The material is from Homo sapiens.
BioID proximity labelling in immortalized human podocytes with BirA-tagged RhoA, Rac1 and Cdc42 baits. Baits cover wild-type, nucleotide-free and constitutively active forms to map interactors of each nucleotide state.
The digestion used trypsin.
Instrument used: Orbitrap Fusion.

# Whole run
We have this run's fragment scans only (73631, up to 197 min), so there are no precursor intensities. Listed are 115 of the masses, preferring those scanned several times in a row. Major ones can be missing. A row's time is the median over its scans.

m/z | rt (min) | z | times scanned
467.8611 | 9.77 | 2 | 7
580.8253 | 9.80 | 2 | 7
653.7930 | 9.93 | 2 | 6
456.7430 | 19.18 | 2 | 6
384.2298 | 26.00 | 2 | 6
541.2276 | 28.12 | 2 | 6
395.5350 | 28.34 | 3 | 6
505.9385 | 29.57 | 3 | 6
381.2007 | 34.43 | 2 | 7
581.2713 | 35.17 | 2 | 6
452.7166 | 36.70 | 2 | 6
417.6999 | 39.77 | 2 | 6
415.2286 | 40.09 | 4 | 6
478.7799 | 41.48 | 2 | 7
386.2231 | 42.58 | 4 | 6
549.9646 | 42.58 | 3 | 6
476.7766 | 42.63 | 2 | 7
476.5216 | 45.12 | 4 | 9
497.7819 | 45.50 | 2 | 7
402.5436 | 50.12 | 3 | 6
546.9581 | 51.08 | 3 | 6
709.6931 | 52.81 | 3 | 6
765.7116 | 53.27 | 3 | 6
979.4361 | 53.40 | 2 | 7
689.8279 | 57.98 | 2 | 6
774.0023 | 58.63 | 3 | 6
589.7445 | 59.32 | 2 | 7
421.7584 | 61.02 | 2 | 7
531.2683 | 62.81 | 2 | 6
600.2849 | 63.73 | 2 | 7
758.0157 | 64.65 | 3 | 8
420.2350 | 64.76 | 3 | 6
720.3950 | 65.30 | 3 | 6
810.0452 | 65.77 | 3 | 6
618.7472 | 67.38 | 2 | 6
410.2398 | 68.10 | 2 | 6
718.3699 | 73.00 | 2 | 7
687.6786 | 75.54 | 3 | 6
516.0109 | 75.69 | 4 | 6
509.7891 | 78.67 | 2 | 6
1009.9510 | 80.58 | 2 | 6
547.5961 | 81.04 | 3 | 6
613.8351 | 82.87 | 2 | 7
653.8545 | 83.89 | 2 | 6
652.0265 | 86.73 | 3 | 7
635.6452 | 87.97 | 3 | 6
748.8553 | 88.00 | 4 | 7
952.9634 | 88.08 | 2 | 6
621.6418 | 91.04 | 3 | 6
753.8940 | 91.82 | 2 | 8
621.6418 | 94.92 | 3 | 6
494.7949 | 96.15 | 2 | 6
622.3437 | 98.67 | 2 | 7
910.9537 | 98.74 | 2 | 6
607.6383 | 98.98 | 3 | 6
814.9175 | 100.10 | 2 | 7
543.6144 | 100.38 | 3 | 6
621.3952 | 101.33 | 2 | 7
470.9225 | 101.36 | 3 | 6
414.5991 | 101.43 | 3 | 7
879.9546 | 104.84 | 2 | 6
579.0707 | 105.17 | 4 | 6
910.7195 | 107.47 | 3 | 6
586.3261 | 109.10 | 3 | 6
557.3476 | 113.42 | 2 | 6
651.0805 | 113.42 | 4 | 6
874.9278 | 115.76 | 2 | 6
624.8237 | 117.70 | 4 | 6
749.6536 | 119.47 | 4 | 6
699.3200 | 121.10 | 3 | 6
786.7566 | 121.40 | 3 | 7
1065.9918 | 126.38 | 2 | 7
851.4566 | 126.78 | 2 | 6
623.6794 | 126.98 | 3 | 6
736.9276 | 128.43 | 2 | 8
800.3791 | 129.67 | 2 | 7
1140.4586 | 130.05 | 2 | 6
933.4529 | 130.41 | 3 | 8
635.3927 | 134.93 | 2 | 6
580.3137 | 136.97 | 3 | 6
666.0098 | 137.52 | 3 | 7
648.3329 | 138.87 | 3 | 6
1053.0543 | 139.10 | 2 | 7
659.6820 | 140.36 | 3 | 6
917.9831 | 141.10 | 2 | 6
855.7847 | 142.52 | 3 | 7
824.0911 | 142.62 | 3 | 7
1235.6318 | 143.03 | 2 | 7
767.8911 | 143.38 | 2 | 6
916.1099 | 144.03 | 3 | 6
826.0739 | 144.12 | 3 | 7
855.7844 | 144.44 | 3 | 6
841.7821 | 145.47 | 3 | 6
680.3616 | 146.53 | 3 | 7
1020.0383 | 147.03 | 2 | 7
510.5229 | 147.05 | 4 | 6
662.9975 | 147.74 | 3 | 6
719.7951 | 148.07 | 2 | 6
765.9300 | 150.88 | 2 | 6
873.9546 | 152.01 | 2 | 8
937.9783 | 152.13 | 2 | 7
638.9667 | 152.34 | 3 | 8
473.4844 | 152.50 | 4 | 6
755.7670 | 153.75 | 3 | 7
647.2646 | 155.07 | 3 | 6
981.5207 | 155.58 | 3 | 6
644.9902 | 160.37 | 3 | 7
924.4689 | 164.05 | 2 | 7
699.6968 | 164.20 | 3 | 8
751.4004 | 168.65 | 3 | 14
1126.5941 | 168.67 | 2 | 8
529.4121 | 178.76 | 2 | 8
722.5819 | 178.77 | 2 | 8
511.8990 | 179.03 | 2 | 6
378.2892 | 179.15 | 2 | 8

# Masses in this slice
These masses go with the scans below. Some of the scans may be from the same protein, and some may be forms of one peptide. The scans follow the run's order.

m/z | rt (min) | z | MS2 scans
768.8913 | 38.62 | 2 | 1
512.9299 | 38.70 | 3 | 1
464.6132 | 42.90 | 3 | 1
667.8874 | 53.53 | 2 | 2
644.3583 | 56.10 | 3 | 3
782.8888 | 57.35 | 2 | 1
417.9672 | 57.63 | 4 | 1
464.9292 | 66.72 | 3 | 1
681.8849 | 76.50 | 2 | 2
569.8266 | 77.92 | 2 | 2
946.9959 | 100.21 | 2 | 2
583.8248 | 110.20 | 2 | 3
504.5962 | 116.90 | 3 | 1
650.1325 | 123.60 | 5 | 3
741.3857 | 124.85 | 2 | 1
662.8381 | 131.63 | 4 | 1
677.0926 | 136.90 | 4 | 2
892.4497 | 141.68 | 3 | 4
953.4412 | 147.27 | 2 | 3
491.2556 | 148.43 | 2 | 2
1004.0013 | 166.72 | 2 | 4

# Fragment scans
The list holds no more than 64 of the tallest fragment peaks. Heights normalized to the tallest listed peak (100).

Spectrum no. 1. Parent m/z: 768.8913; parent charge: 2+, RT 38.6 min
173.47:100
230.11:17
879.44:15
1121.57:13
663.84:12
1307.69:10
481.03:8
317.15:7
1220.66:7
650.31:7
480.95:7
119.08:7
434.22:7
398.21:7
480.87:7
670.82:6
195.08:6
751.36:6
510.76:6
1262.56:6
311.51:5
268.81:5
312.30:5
Rank 1: TQSVEITKTDTEGK, 90%
Source protein: CD2-associated protein (CD2AP, Q9Y5K6)
Matched peaks:
b2	230.11
y8	879.44
y10	1121.57
y12	1307.69
b3	317.15
y11	1220.66
y6	650.31
y4	434.22
b4-H2O	398.21

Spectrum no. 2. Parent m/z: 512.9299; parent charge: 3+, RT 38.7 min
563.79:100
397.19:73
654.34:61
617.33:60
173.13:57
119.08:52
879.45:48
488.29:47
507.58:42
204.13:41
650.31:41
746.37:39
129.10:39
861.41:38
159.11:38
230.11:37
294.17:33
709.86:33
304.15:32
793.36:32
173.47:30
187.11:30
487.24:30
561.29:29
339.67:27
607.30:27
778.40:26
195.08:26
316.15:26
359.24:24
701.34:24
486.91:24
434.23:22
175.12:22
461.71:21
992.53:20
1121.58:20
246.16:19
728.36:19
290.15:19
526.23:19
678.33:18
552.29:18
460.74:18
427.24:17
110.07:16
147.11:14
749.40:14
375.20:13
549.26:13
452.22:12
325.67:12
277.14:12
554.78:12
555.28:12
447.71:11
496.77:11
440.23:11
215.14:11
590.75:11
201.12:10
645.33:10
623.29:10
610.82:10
The same neutral mass as scan 1, in a different charge state and at about the same time. Shared peaks include that scan's b2, y4, y6, y8 and y10.
Rank 1: TQSVEITKTDTEGK, 99%
Source protein: CD2-associated protein (CD2AP, Q9Y5K6)
Matched peaks:
y12++	654.34
y8	879.45
y2	204.13
y6	650.31
y1-H2O	129.10
b2	230.11
y13-NH3++	709.86
y2-NH3	187.11
y10++	561.29
y7	778.40
y3-NH3	316.15
y4	434.23
y9	992.53
y10	1121.58
b10++	552.29
y1	147.11
y5	549.26
y9++	496.77
y8++	440.23
y12-H2O++	645.33
y11++	610.82
Looks chimeric with: HRPSEADEEELAR, 3+, precursor 513.58. Ions: y1 175.12, y2 246.16, b2 294.17, y3 359.24, y4 488.29, b5 607.30, y5 617.33, b6 678.33, y6 746.37, b7 793.36

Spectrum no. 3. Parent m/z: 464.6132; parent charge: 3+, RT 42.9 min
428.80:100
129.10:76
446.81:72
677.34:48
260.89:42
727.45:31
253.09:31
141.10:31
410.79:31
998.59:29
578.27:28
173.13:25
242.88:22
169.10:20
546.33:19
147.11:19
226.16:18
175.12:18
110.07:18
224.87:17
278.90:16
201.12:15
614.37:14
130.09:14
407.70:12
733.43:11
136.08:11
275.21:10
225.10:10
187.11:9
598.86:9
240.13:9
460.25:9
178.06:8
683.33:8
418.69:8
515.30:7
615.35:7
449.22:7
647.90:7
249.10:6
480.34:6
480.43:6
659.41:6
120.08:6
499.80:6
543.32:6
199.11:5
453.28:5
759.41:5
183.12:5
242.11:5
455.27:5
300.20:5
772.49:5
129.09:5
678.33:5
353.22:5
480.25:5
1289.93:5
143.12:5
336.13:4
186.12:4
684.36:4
Rank 1: PAPKPELIAAEKK, 99%
Source protein: CD2-associated protein (CD2AP, Q9Y5K6)
Matched peaks:
y1-H2O	129.10
a2	141.10
y9	998.59
b2	169.10
y5	546.33
y1	147.11
b12-H2O++	614.37
y1-NH3	130.09
b7	733.43
y2	275.21
y12++	647.90
y6	659.41
y9++	499.80
y7	772.49

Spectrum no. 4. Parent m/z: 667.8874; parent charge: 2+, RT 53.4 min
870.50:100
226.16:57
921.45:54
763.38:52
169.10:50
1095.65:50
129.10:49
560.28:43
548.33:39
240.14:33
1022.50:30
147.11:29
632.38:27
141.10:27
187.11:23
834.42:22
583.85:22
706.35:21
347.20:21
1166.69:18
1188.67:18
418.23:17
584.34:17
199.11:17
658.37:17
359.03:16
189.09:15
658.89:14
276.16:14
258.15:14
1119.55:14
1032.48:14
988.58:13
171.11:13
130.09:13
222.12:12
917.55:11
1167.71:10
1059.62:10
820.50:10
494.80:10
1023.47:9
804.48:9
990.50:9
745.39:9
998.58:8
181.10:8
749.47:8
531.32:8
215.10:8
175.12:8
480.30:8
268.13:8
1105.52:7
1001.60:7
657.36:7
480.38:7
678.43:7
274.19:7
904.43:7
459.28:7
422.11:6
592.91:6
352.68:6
Rank 1: APAPKPELIAAEK, 99%
Source protein: CD2-associated protein (CD2AP, Q9Y5K6)
Matched peaks:
y8	870.50
int(PK)	226.16
b2	169.10
y10	1095.65
y1-H2O	129.10
y10++	548.33
b3	240.14
y1	147.11
y12++	632.38
a2	141.10
y11++	583.85
y3	347.20
y11	1166.69
b12	1188.67
y4	418.23
parent-H2O++	658.89
y2	276.16
y2-H2O	258.15
b10	988.58
y1-NH3	130.09
b3-H2O	222.12
b9	917.55
b11	1059.62
b10++	494.80
b8	804.48
y9	998.58
y5	531.32
int(PKPELI)	678.43
b9++	459.28

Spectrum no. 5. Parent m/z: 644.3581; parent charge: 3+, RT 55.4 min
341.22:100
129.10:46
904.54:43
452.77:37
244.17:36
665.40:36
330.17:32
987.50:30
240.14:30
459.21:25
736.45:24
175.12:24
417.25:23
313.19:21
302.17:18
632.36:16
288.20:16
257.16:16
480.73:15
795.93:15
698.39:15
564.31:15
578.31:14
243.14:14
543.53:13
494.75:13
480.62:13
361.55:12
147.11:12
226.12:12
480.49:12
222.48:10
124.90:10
Rank 1: (fo)-STLEQKPSKPAAPQVPPK, 35%
Source protein: CD2-associated protein (CD2AP, Q9Y5K6), if the peptide is right
Matched peaks:
y3	341.22
y1-H2O	129.10
y9	904.54
y9++	452.77
y2	244.17
y6	665.40
b3	330.17
int(PAA)	240.14
b4	459.21
y7	736.45
int(KPS)	313.19
a3	302.17
int(QK)	257.16
b15++	795.93
int(LE)	243.14
y1	147.11
int(PQ)	226.12

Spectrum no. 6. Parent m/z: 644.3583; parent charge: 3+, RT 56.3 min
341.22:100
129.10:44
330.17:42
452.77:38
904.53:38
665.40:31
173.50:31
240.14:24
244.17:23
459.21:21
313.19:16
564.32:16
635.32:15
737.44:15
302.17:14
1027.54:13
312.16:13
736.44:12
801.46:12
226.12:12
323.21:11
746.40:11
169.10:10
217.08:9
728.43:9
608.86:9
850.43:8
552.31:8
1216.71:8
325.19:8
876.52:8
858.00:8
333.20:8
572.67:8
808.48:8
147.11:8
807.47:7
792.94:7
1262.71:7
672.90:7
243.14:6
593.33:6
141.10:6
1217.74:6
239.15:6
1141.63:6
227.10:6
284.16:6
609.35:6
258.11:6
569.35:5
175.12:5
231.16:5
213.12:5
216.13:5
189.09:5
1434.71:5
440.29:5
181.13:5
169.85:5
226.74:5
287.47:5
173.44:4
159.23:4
Rank 1: (fo)-STLEQKPSKPAAPQVPPK, 70%; S(fo)TLEQKPSKPAAPQVPPK, 15%; ST(fo)LEQKPSKPAAPQVPPK, 5%
Source protein: CD2-associated protein (CD2AP, Q9Y5K6)
Matched peaks under the best match:
y3	341.22
y1-H2O	129.10
b3	330.17
y9++	452.77
y9	904.53
y6	665.40
int(PAA)	240.14
y2	244.17
b4	459.21
int(KPS)	313.19
int(PAAPQV)	564.32
a3	302.17
b9	1027.54
b3-H2O	312.16
y7	736.44
y15++	801.46
int(PQ)	226.12
y3-H2O	323.21
b14++	746.40
int(PA)	169.10
b2	217.08
y14-NH3++	728.43
y12++	608.86
int(PSKPAA)	552.31
y12	1216.71
int(PQV)	325.19
y16++	858.00
y6++	333.20
y1	147.11
y8	807.47
y15-NH3++	792.94
y13++	672.90
int(LE)	243.14
int(PA-CO)	141.10
int(EQ)	258.11
int(SK)	216.13
a2	189.09
y4	440.29

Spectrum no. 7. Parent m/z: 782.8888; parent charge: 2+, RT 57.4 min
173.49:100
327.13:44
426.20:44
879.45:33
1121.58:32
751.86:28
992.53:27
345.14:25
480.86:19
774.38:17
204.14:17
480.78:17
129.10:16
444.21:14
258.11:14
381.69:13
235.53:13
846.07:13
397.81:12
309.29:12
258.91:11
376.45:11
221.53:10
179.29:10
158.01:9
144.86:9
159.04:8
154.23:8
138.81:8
Rank 1: (fo)-TQSVEITKTDTEGK, 40%
Source protein: CD2-associated protein (CD2AP, Q9Y5K6), if the peptide is right
Matched peaks:
b3-H2O	327.13
b4-H2O	426.20
y8	879.45
y10	1121.58
y9	992.53
b3	345.14
parent-NH3++	774.38
y2	204.14
y1-H2O	129.10
b4	444.21
b2	258.11

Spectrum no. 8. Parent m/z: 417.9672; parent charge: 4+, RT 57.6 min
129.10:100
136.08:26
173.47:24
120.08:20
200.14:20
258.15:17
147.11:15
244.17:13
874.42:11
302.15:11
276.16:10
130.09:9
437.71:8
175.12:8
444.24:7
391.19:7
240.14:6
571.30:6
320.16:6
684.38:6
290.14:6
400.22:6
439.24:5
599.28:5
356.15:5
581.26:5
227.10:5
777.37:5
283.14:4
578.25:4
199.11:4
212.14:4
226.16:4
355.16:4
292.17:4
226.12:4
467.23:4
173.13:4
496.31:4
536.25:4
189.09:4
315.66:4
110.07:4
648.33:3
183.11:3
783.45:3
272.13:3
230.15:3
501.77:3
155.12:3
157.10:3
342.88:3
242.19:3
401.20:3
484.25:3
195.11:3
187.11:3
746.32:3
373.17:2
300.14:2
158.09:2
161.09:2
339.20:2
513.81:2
Rank 1: (fo)-KYFSLKPEEKDEK, 85%
Source protein: CD2-associated protein (CD2AP, Q9Y5K6)
Matched peaks:
a1	129.10
immonium Y	136.08
immonium F	120.08
y2-H2O	258.15
y1	147.11
y7	874.42
b2-H2O	302.15
y2	276.16
y1-NH3	130.09
y7++	437.71
y3	391.19
b2	320.16
a3	439.24
int(PEE)	356.15
int(PE)	227.10
y6	777.37
int(PE-CO)	199.11
int(KP)	226.16
a2	292.17
b3	467.23
b4-H2O	536.25
y5-H2O++	315.66
y5	648.33
y8++	501.77
b1	157.10
int(LK)	242.19
y3-H2O	373.17

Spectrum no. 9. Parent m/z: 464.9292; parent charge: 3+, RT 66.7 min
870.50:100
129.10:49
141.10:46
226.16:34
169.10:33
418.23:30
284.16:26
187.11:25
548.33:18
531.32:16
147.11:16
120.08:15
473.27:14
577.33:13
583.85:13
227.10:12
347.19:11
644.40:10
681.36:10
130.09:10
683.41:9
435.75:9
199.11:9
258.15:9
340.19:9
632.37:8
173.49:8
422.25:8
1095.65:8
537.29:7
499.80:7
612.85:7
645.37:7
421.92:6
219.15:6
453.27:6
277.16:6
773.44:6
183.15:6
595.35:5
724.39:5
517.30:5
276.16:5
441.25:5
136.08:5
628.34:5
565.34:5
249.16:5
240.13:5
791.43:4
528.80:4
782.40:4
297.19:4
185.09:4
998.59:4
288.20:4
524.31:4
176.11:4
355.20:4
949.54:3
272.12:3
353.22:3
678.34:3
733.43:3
Rank 1: not identified

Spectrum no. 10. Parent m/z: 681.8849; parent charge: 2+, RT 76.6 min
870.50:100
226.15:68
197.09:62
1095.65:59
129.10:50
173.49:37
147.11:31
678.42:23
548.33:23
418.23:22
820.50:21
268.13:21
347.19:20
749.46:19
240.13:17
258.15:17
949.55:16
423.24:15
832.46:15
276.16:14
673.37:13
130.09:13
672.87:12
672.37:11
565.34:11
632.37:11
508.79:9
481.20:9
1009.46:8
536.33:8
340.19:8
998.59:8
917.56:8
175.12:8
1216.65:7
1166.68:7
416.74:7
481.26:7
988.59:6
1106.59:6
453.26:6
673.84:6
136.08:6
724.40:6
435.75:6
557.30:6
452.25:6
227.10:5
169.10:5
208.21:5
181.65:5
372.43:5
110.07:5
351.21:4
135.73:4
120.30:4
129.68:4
Against scan 4, this peptide measures about 28.00 Da heavier. The peaks in common include that scan's y3, y4, y8, y9, y10, y10++, y11 and y12++. Shifted by that mass, divided by the ion's charge: that scan's b2 to 197.09, b3 to 268.13, b8 to 832.46, b10++ to 508.79, b12 to 1216.65.
Rank 1: (fo)-APAPKPELIAAEK, 80%
Source protein: CD2-associated protein (CD2AP, Q9Y5K6), if the peptide is right
Matched peaks:
y8	870.50
int(PK)	226.15
b2	197.09
y10	1095.65
y1-H2O	129.10
y1	147.11
int(PKPELI)	678.42
y10++	548.33
y4	418.23
b3	268.13
y3	347.19
a3	240.13
y2-H2O	258.15
b8	832.46
y2	276.16
parent-NH3++	673.37
y1-NH3	130.09
parent-H2O++	672.87
int(PKPEL)	565.34
y12++	632.37
b10++	508.79
int(PEL)	340.19
y9	998.59
b12	1216.65
y11	1166.68
b8++	416.74
y8++	435.75
int(PKPE)	452.25
int(PE)	227.10
a2	169.10

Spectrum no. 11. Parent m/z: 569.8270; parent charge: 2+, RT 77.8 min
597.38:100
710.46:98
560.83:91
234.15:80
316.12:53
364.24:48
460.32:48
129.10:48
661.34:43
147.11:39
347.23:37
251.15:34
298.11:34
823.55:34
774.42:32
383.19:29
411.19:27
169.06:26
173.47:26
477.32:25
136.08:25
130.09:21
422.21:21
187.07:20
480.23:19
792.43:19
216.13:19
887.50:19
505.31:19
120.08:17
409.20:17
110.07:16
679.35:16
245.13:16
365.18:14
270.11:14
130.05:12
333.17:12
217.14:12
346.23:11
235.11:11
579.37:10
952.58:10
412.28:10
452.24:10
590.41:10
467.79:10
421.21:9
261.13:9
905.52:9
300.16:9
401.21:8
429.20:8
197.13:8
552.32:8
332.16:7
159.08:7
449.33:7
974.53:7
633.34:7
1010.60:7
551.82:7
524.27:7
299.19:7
Rank 1: EGEIIHLISK, 99%
Source protein: CD2-associated protein (CD2AP, Q9Y5K6)
Matched peaks:
y5	597.38
y6	710.46
parent-H2O++	560.83
y2	234.15
b3	316.12
int(IIH)	364.24
y4	460.32
y1-H2O	129.10
b6-H2O	661.34
y1	147.11
y3	347.23
int(IH)	251.15
b3-H2O	298.11
y7	823.55
b7-H2O	774.42
b4-H2O	411.19
b2-H2O	169.06
int(IIHL)	477.32
y1-NH3	130.09
b2	187.07
b7	792.43
y2-H2O	216.13
b8-H2O	887.50
y9++	505.31
immonium H	110.07
b6	679.35
y5-H2O	579.37
y8	952.58
y7++	412.28
y8-H2O++	467.79
b8	905.52
int(GEI)	300.16
a4	401.21
b4	429.20
a2	159.08
b9-H2O	974.53
b5-H2O	524.27
y5++	299.19

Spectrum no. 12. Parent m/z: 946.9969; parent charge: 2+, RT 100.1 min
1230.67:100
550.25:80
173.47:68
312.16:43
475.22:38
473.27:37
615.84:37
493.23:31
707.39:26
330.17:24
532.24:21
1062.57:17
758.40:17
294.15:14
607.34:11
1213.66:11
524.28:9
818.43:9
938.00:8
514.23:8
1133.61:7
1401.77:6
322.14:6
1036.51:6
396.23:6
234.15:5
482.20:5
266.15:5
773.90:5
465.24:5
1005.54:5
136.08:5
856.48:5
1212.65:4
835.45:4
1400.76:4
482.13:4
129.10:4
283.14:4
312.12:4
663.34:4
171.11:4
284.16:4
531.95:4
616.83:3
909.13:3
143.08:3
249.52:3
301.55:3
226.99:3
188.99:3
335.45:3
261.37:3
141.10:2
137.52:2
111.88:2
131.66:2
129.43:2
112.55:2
Rank 1: (fo)-ISTYGLPAGGIQPHPQTK, 90%
Source protein: CD2-associated protein (CD2AP, Q9Y5K6)
Matched peaks:
y12	1230.67
b5	550.25
b3-H2O	312.16
b4-H2O	475.22
y4	473.27
y12++	615.84
b4	493.23
y6	707.39
b3	330.17
b5-H2O	532.24
y10	1062.57
int(PAGGIQ)	524.28
y7-NH3	818.43
parent-H2O++	938.00
y11	1133.61
y14 isotope	1401.77
int(TYG)	322.14
int(GIQP)	396.23
a4	465.24
y9	1005.54
immonium Y	136.08
y12-H2O	1212.65
y7	835.45
y14	1400.76
y1-H2O	129.10
int(PAGG)	283.14
b6	663.34
int(GL)	171.11

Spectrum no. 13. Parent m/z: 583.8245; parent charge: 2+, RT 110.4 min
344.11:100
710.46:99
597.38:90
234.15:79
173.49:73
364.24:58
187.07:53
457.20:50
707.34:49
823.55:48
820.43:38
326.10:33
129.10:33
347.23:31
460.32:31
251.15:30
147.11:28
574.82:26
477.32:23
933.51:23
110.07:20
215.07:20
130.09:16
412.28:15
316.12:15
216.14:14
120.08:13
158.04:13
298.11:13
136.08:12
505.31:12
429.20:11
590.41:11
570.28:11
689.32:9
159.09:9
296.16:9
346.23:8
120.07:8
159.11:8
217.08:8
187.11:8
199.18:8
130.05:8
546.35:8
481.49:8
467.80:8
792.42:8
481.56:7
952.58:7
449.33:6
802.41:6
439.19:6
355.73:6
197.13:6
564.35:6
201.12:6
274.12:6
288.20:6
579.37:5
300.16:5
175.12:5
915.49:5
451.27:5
Compared with scan 11, the neutral mass is about 27.99 Da heavier. The peaks in common include scan 11's y3, y4, y5, y6, y7, y7++, y8 and y9++. Shifted by that mass: scan 11's b2 to 215.07, b3 to 344.11, b4 to 457.20, b6 to 707.34, b7 to 820.43.
Rank 1: (fo)-EGEIIHLISK, 90%
Source protein: CD2-associated protein (CD2AP, Q9Y5K6)
Matched peaks:
b3	344.11
y6	710.46
y5	597.38
y2	234.15
int(IIH)	364.24
a2	187.07
b4	457.20
b6	707.34
y7	823.55
b7	820.43
b3-H2O	326.10
y1-H2O	129.10
y3	347.23
y4	460.32
int(IH)	251.15
y1	147.11
parent-H2O++	574.82
int(IIHL)	477.32
b8	933.51
immonium H	110.07
b2	215.07
y1-NH3	130.09
y7++	412.28
a3	316.12
y2-H2O	216.14
b1	158.04
y9++	505.31
a4	429.20
b5	570.28
a1	130.05
y8-H2O++	467.80
y8	952.58
b7-H2O	802.41
b4-H2O	439.19
y6++	355.73
int(IS)	201.12
y5-H2O	579.37
int(GEI)	300.16
int(HLIS)	451.27

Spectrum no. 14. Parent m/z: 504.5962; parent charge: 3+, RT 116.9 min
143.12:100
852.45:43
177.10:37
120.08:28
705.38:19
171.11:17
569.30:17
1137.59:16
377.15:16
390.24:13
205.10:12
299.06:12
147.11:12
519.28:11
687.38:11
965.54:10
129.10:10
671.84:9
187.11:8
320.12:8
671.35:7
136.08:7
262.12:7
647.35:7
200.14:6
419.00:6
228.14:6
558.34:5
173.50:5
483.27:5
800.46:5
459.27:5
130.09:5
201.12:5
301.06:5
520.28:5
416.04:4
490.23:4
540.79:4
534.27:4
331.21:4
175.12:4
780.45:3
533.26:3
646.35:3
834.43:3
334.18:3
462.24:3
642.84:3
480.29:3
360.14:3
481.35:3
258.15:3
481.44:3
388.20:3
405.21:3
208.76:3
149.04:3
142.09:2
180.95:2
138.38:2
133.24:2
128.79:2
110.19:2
Rank 1: GIGFGDIFK(cm)EGSVK, 75%
Source protein: CD2-associated protein (CD2AP, Q9Y5K6), if the peptide is right
Matched peaks:
a2	143.12
y7	852.45
int(GF-CO)	177.10
immonium F	120.08
y6	705.38
b2	171.11
y10++	569.30
y10	1137.59
int(GFGD)	377.15
y4	390.24
int(GF)	205.10
y1	147.11
y5	519.28
y6-H2O	687.38
y8	965.54
y1-H2O	129.10
y12++ isotope	671.84
y4-NH3++	187.11
int(FGD)	320.12
y12++	671.35
int(GFG)	262.12
a3	200.14
b3	228.14
y8++	483.27
y1-NH3	130.09
y9++	540.79
y7-H2O	834.43
int(FK(cm))	334.18
y11++	642.84

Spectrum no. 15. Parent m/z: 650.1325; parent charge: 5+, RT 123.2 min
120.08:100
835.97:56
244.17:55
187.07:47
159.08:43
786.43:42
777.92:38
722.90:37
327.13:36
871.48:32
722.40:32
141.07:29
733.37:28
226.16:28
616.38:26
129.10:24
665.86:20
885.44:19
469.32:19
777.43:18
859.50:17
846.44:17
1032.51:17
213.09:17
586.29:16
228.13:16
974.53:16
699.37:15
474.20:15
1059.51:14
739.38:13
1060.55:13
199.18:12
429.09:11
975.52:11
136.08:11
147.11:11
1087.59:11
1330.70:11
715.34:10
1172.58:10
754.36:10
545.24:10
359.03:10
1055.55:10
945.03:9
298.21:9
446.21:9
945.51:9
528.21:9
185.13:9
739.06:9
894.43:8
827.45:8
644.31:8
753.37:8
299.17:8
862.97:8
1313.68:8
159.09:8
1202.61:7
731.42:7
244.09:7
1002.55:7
Rank 1: GELN(deam)GKEGVFPDNFAVQINELDKDFPKPK, 95%
Source protein: CD2-associated protein (CD2AP, Q9Y5K6)
Matched peaks:
immonium F	120.08
y14++	835.97
y2	244.17
b2	187.07
a2	159.08
y13++	786.43
y13-NH3++	777.92
y12++ isotope	722.90
int(PDN)	327.13
y15++	871.48
y12++	722.40
y2-H2O	226.16
y5	616.38
y1-H2O	129.10
y11++	665.86
b9	885.44
y4	469.32
y13-H2O++	777.43
y7	859.50
b10	1032.51
int(PD)	213.09
int(VQ)	228.13
y8	974.53
int(FPDN)	474.20
y1	147.11
y11	1330.70
int(PDNFA)	545.24
y16++	945.03
y19+++	739.06
y14-NH3++	827.45
int(AVQ)	299.17
y15-NH3++	862.97
y11-NH3	1313.68
y6	731.42
int(NE)	244.09

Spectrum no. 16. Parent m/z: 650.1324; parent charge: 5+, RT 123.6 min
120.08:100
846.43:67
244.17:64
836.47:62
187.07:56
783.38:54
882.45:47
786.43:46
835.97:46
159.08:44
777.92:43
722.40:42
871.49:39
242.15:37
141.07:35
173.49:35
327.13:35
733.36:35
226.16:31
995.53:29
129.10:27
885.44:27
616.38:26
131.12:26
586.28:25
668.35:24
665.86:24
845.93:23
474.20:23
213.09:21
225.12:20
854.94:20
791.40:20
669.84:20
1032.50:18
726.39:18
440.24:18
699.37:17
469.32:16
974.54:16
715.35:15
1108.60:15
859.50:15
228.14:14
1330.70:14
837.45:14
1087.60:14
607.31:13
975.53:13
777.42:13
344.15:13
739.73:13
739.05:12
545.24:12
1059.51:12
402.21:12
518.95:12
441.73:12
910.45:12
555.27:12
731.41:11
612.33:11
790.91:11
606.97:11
Same precursor as scan 15 and at about the same time. Shared peaks include that scan's y8, y11, y11++, y12++, y13++, y14++, y15++ and y19+++.
Rank 1: GELN(deam)GKEGVFPDNFAVQINELDKDFPKPK, 85%
Source protein: CD2-associated protein (CD2AP, Q9Y5K6)
Matched peaks:
immonium F	120.08
y2	244.17
y14++ isotope	836.47
b2	187.07
y13++	786.43
y14++	835.97
a2	159.08
y13-NH3++	777.92
y12++	722.40
y15++	871.49
int(QI)	242.15
int(PDN)	327.13
y2-H2O	226.16
y1-H2O	129.10
b9	885.44
y5	616.38
y17+++	668.35
y11++	665.86
int(FPDN)	474.20
int(PD)	213.09
b10	1032.50
y4	469.32
y8	974.54
y7	859.50
int(VQ)	228.14
y11	1330.70
y9	1087.60
y13-H2O++	777.42
y19+++	739.05
int(PDNFA)	545.24
y6	731.41

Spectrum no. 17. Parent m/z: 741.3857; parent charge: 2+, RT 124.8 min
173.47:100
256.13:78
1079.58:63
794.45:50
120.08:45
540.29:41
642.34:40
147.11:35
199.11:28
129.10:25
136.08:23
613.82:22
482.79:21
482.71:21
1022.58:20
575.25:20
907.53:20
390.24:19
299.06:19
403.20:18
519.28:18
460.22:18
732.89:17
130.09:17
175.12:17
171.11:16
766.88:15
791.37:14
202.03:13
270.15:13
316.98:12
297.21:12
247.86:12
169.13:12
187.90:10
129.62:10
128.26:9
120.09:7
Rank 1: (fo)-GIGFGDIFKEGSVK, 90%
Source protein: CD2-associated protein (CD2AP, Q9Y5K6)
Matched peaks:
b3	256.13
y10	1079.58
y7	794.45
immonium F	120.08
y10++	540.29
y12++	642.34
y1	147.11
b2	199.11
y1-H2O	129.10
y11++	613.82
b6	575.25
y8	907.53
y4	390.24
b4	403.20
y5	519.28
b5	460.22
parent-NH3++	732.89
y1-NH3	130.09
a2	171.11

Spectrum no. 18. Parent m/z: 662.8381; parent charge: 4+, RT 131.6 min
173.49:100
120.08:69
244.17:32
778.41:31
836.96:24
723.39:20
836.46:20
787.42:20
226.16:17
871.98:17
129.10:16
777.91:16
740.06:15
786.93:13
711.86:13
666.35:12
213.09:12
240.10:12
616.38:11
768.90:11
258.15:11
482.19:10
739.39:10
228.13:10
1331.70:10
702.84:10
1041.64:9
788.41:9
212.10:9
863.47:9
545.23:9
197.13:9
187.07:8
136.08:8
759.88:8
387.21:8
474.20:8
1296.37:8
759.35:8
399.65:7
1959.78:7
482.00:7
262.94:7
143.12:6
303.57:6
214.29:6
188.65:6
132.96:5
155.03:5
Rank 1: EGVFPDNFAVQIN(deam)ELDKDFPKPK, 85%
Source protein: CD2-associated protein (CD2AP, Q9Y5K6)
Matched peaks:
immonium F	120.08
y2	244.17
y13-NH3++	778.41
y14++ isotope	836.96
y14++	836.46
y2-H2O	226.16
y15++	871.98
y1-H2O	129.10
y13-H2O++	777.91
y13++	786.93
y11++	666.35
y5	616.38
a3	258.15
y19+++	739.39
y11	1331.70
y20+++	788.41
y15-NH3++	863.47
b2	187.07
b7	759.35

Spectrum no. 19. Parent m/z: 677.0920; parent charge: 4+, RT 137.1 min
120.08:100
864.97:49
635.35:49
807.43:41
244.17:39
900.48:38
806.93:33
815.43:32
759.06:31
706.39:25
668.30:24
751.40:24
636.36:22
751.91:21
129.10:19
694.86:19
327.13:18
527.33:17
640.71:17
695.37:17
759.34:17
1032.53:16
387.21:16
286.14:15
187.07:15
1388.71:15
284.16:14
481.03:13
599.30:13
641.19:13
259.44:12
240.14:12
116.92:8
Rank 1: EGVFPDNFAVQINELDKDFPK(cm)PK, 35%
Source protein: CD2-associated protein (CD2AP, Q9Y5K6), if the peptide is right
Matched peaks:
immonium F	120.08
y14++	864.97
y20+++	807.43
y2	244.17
y15++	900.48
y13-NH3++	806.93
y13++	815.43
y12++	751.40
y1-H2O	129.10
y11++	694.86
int(PDN)	327.13
y4	527.33
b7	759.34
y8	1032.53
b3	286.14
b2	187.07
y11	1388.71
int(PK(cm))	284.16

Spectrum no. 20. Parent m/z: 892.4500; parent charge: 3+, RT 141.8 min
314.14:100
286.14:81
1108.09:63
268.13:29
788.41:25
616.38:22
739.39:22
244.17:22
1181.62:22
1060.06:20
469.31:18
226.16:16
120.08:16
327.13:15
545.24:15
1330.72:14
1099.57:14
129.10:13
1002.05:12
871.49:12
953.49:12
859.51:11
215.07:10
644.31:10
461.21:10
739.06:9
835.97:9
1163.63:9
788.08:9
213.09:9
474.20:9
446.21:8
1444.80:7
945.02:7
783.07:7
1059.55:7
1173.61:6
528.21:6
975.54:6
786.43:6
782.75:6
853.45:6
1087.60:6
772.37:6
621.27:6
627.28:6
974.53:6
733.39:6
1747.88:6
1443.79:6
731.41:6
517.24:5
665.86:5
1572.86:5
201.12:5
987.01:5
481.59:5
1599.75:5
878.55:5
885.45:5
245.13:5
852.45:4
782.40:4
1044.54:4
Compared with scan 16, this peptide measures about 571.30 Da lighter. Shared peaks include scan 16's y7, y8, y9, y11, y11++, y13++, y14++ and y15++. Shifted by that mass: that scan's b9 to 314.14 (b3 here), b10 to 461.21 (b4 here).
Rank 1: (fo)-EGVFPDNFAVQINELDKDFPKPK, 90%
Source protein: CD2-associated protein (CD2AP, Q9Y5K6)
Matched peaks:
b3	314.14
a3	286.14
y19++	1108.09
y20+++ isotope	788.41
y5	616.38
y2	244.17
y20++	1181.62
y4	469.31
y2-H2O	226.16
immonium F	120.08
int(PDN)	327.13
int(PDNFA)	545.24
y11	1330.72
y19-NH3++	1099.57
y1-H2O	129.10
y17++	1002.05
y15++	871.49
y7	859.51
b2	215.07
int(PDNFAV)	644.31
b4	461.21
y14++	835.97
y20+++	788.08
int(PD)	213.09
int(FPDN)	474.20
y12 isotope	1444.80
y16++	945.02
y18++	1059.55
y8 isotope	975.54
y13++	786.43
y9	1087.60
y8	974.53
y12	1443.79
y6	731.41
y11++	665.86
int(FP)	245.13

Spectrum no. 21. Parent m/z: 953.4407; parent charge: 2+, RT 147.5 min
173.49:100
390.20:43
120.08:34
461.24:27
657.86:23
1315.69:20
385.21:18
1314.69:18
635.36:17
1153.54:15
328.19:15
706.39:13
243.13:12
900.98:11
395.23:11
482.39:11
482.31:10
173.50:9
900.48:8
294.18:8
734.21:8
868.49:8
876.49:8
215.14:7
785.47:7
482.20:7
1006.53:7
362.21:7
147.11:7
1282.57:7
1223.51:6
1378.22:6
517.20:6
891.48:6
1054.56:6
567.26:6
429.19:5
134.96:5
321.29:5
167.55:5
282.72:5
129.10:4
Rank 1: (fo)-TLFAYEGTNEDELTFK, 85%
Source protein: CD2-associated protein (CD2AP, Q9Y5K6)
Matched peaks:
b3	390.20
immonium F	120.08
b4	461.24
y10	1153.54
b2	243.13
y3	395.23
y2	294.18
a2	215.14
a3	362.21
y1	147.11
y11	1282.57
y1-H2O	129.10

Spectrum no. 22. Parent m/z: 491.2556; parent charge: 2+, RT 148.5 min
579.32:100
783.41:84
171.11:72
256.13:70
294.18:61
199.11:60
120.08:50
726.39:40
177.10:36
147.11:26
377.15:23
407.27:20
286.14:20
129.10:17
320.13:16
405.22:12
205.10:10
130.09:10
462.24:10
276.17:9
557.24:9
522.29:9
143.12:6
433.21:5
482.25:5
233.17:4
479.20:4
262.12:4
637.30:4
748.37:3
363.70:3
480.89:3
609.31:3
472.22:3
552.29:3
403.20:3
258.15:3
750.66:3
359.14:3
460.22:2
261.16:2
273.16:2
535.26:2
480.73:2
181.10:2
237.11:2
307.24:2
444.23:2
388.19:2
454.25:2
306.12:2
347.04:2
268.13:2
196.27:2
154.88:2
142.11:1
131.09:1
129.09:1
Against scan 17, the neutral mass is about 500.26 Da lighter. Recurring here: scan 17's b2, b3, b4, b5 and y1. Shifted by that mass, divided by the ion's charge: scan 17's y7 to 294.18 (y2 here), y8 to 407.27 (y3 here), y10 to 579.32 (y5 here), y11++ to 363.70 (y6++ here).
Rank 1: (fo)-GIGFGDIFK, 85%
Source protein: CD2-associated protein (CD2AP, Q9Y5K6)
Matched peaks:
y5	579.32
y7	783.41
a2	171.11
b3	256.13
y2	294.18
b2	199.11
immonium F	120.08
y6	726.39
int(GF-CO)	177.10
y1	147.11
int(GFGD)	377.15
y3	407.27
int(GDI)	286.14
y1-H2O	129.10
int(FGD)	320.13
int(GF)	205.10
y1-NH3	130.09
y2-H2O	276.17
b6-H2O	557.24
y4	522.29
int(FGDI)	433.21
parent-H2O++	482.25
int(IF-CO)	233.17
int(GFG)	262.12
y6++	363.70
b4	403.20
b5	460.22
int(IF)	261.16
b2-H2O	181.10
y1-NH3 isotope	131.09

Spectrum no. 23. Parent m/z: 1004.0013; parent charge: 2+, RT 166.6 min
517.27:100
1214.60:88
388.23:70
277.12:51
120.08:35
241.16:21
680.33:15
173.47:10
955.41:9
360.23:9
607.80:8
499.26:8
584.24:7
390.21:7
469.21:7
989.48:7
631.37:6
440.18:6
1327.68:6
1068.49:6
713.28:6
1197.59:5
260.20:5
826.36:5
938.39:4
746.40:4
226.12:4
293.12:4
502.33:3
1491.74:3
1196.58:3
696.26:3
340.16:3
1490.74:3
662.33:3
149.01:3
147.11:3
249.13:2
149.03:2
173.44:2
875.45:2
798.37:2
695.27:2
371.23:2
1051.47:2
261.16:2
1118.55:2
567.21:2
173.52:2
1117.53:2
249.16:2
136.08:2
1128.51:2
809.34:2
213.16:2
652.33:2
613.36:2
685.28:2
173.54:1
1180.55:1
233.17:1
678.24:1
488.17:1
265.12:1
Rank 1: (fo)-VLFEYIPQNEDELELK, 90%
Source protein: CD2-associated protein (CD2AP, Q9Y5K6)
Matched peaks:
b4	517.27
y10	1214.60
b3	388.23
int(FE)	277.12
immonium F	120.08
b2	241.16
b5	680.33
a3	360.23
y10++	607.80
b4-H2O	499.26
int(PQNED)	584.24
int(LFE)	390.21
int(PQNE)	469.21
y8	989.48
y5	631.37
int(FEY)	440.18
y11	1327.68
int(PQNEDE)	713.28
y2	260.20
y6	746.40
int(PQ)	226.12
int(EY)	293.12
y4	502.33
y12 isotope	1491.74
y10-H2O	1196.58
int(PQN)	340.16
y12	1490.74
b5-H2O	662.33
y1	147.11
int(FE-CO)	249.13
y7	875.45
y3-H2O	371.23
int(LF)	261.16
immonium Y	136.08
a2	213.16
y5-H2O	613.36
int(LF-CO)	233.17
int(NEDE)	488.17
int(EY-CO)	265.12

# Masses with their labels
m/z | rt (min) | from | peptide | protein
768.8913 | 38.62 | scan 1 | TQSVEITKTDTEGK | CD2AP
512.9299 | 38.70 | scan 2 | TQSVEITKTDTEGK | CD2AP
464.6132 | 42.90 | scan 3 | PAPKPELIAAEKK | CD2AP
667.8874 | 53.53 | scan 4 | APAPKPELIAAEK | CD2AP
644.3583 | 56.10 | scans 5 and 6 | (fo)-STLEQKPSKPAAPQVPPK (site uncertain) | CD2AP
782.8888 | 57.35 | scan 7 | (fo)-TQSVEITKTDTEGK (only a guess) | CD2AP, if the peptide is right
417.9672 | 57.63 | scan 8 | (fo)-KYFSLKPEEKDEK | CD2AP
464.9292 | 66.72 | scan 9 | unlabelled | -
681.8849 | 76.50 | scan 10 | (fo)-APAPKPELIAAEK (uncertain) | CD2AP, if the peptide is right
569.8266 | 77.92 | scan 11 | EGEIIHLISK | CD2AP
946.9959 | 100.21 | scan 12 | (fo)-ISTYGLPAGGIQPHPQTK | CD2AP
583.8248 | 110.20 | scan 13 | (fo)-EGEIIHLISK | CD2AP
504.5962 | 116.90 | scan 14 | GIGFGDIFK(cm)EGSVK (uncertain) | CD2AP, if the peptide is right
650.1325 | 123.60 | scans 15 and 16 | GELN(deam)GKEGVFPDNFAVQINELDKDFPKPK | CD2AP
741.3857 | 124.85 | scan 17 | (fo)-GIGFGDIFKEGSVK | CD2AP
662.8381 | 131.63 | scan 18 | EGVFPDNFAVQIN(deam)ELDKDFPKPK | CD2AP
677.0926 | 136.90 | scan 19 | EGVFPDNFAVQINELDKDFPK(cm)PK (only a guess) | CD2AP, if the peptide is right
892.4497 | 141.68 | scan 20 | (fo)-EGVFPDNFAVQINELDKDFPKPK | CD2AP
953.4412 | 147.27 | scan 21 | (fo)-TLFAYEGTNEDELTFK | CD2AP
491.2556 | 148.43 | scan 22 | (fo)-GIGFGDIFK | CD2AP
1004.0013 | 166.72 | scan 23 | (fo)-VLFEYIPQNEDELELK | CD2AP

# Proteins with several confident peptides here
- Scans 1, 2, 3, 4, 6, 8, 11, 12, 13, 15, 16, 17, 18, 20, 21, 22 and 23: 13 peptides of CD2-associated protein (CD2AP, Q9Y5K6). These scans cover residues 85-102, 115-130, 213-226, 254-267, 276-301, 311-339 and 347-390 of its 639 residues. Scans 5, 7, 10, 14 and 19 may belong here too.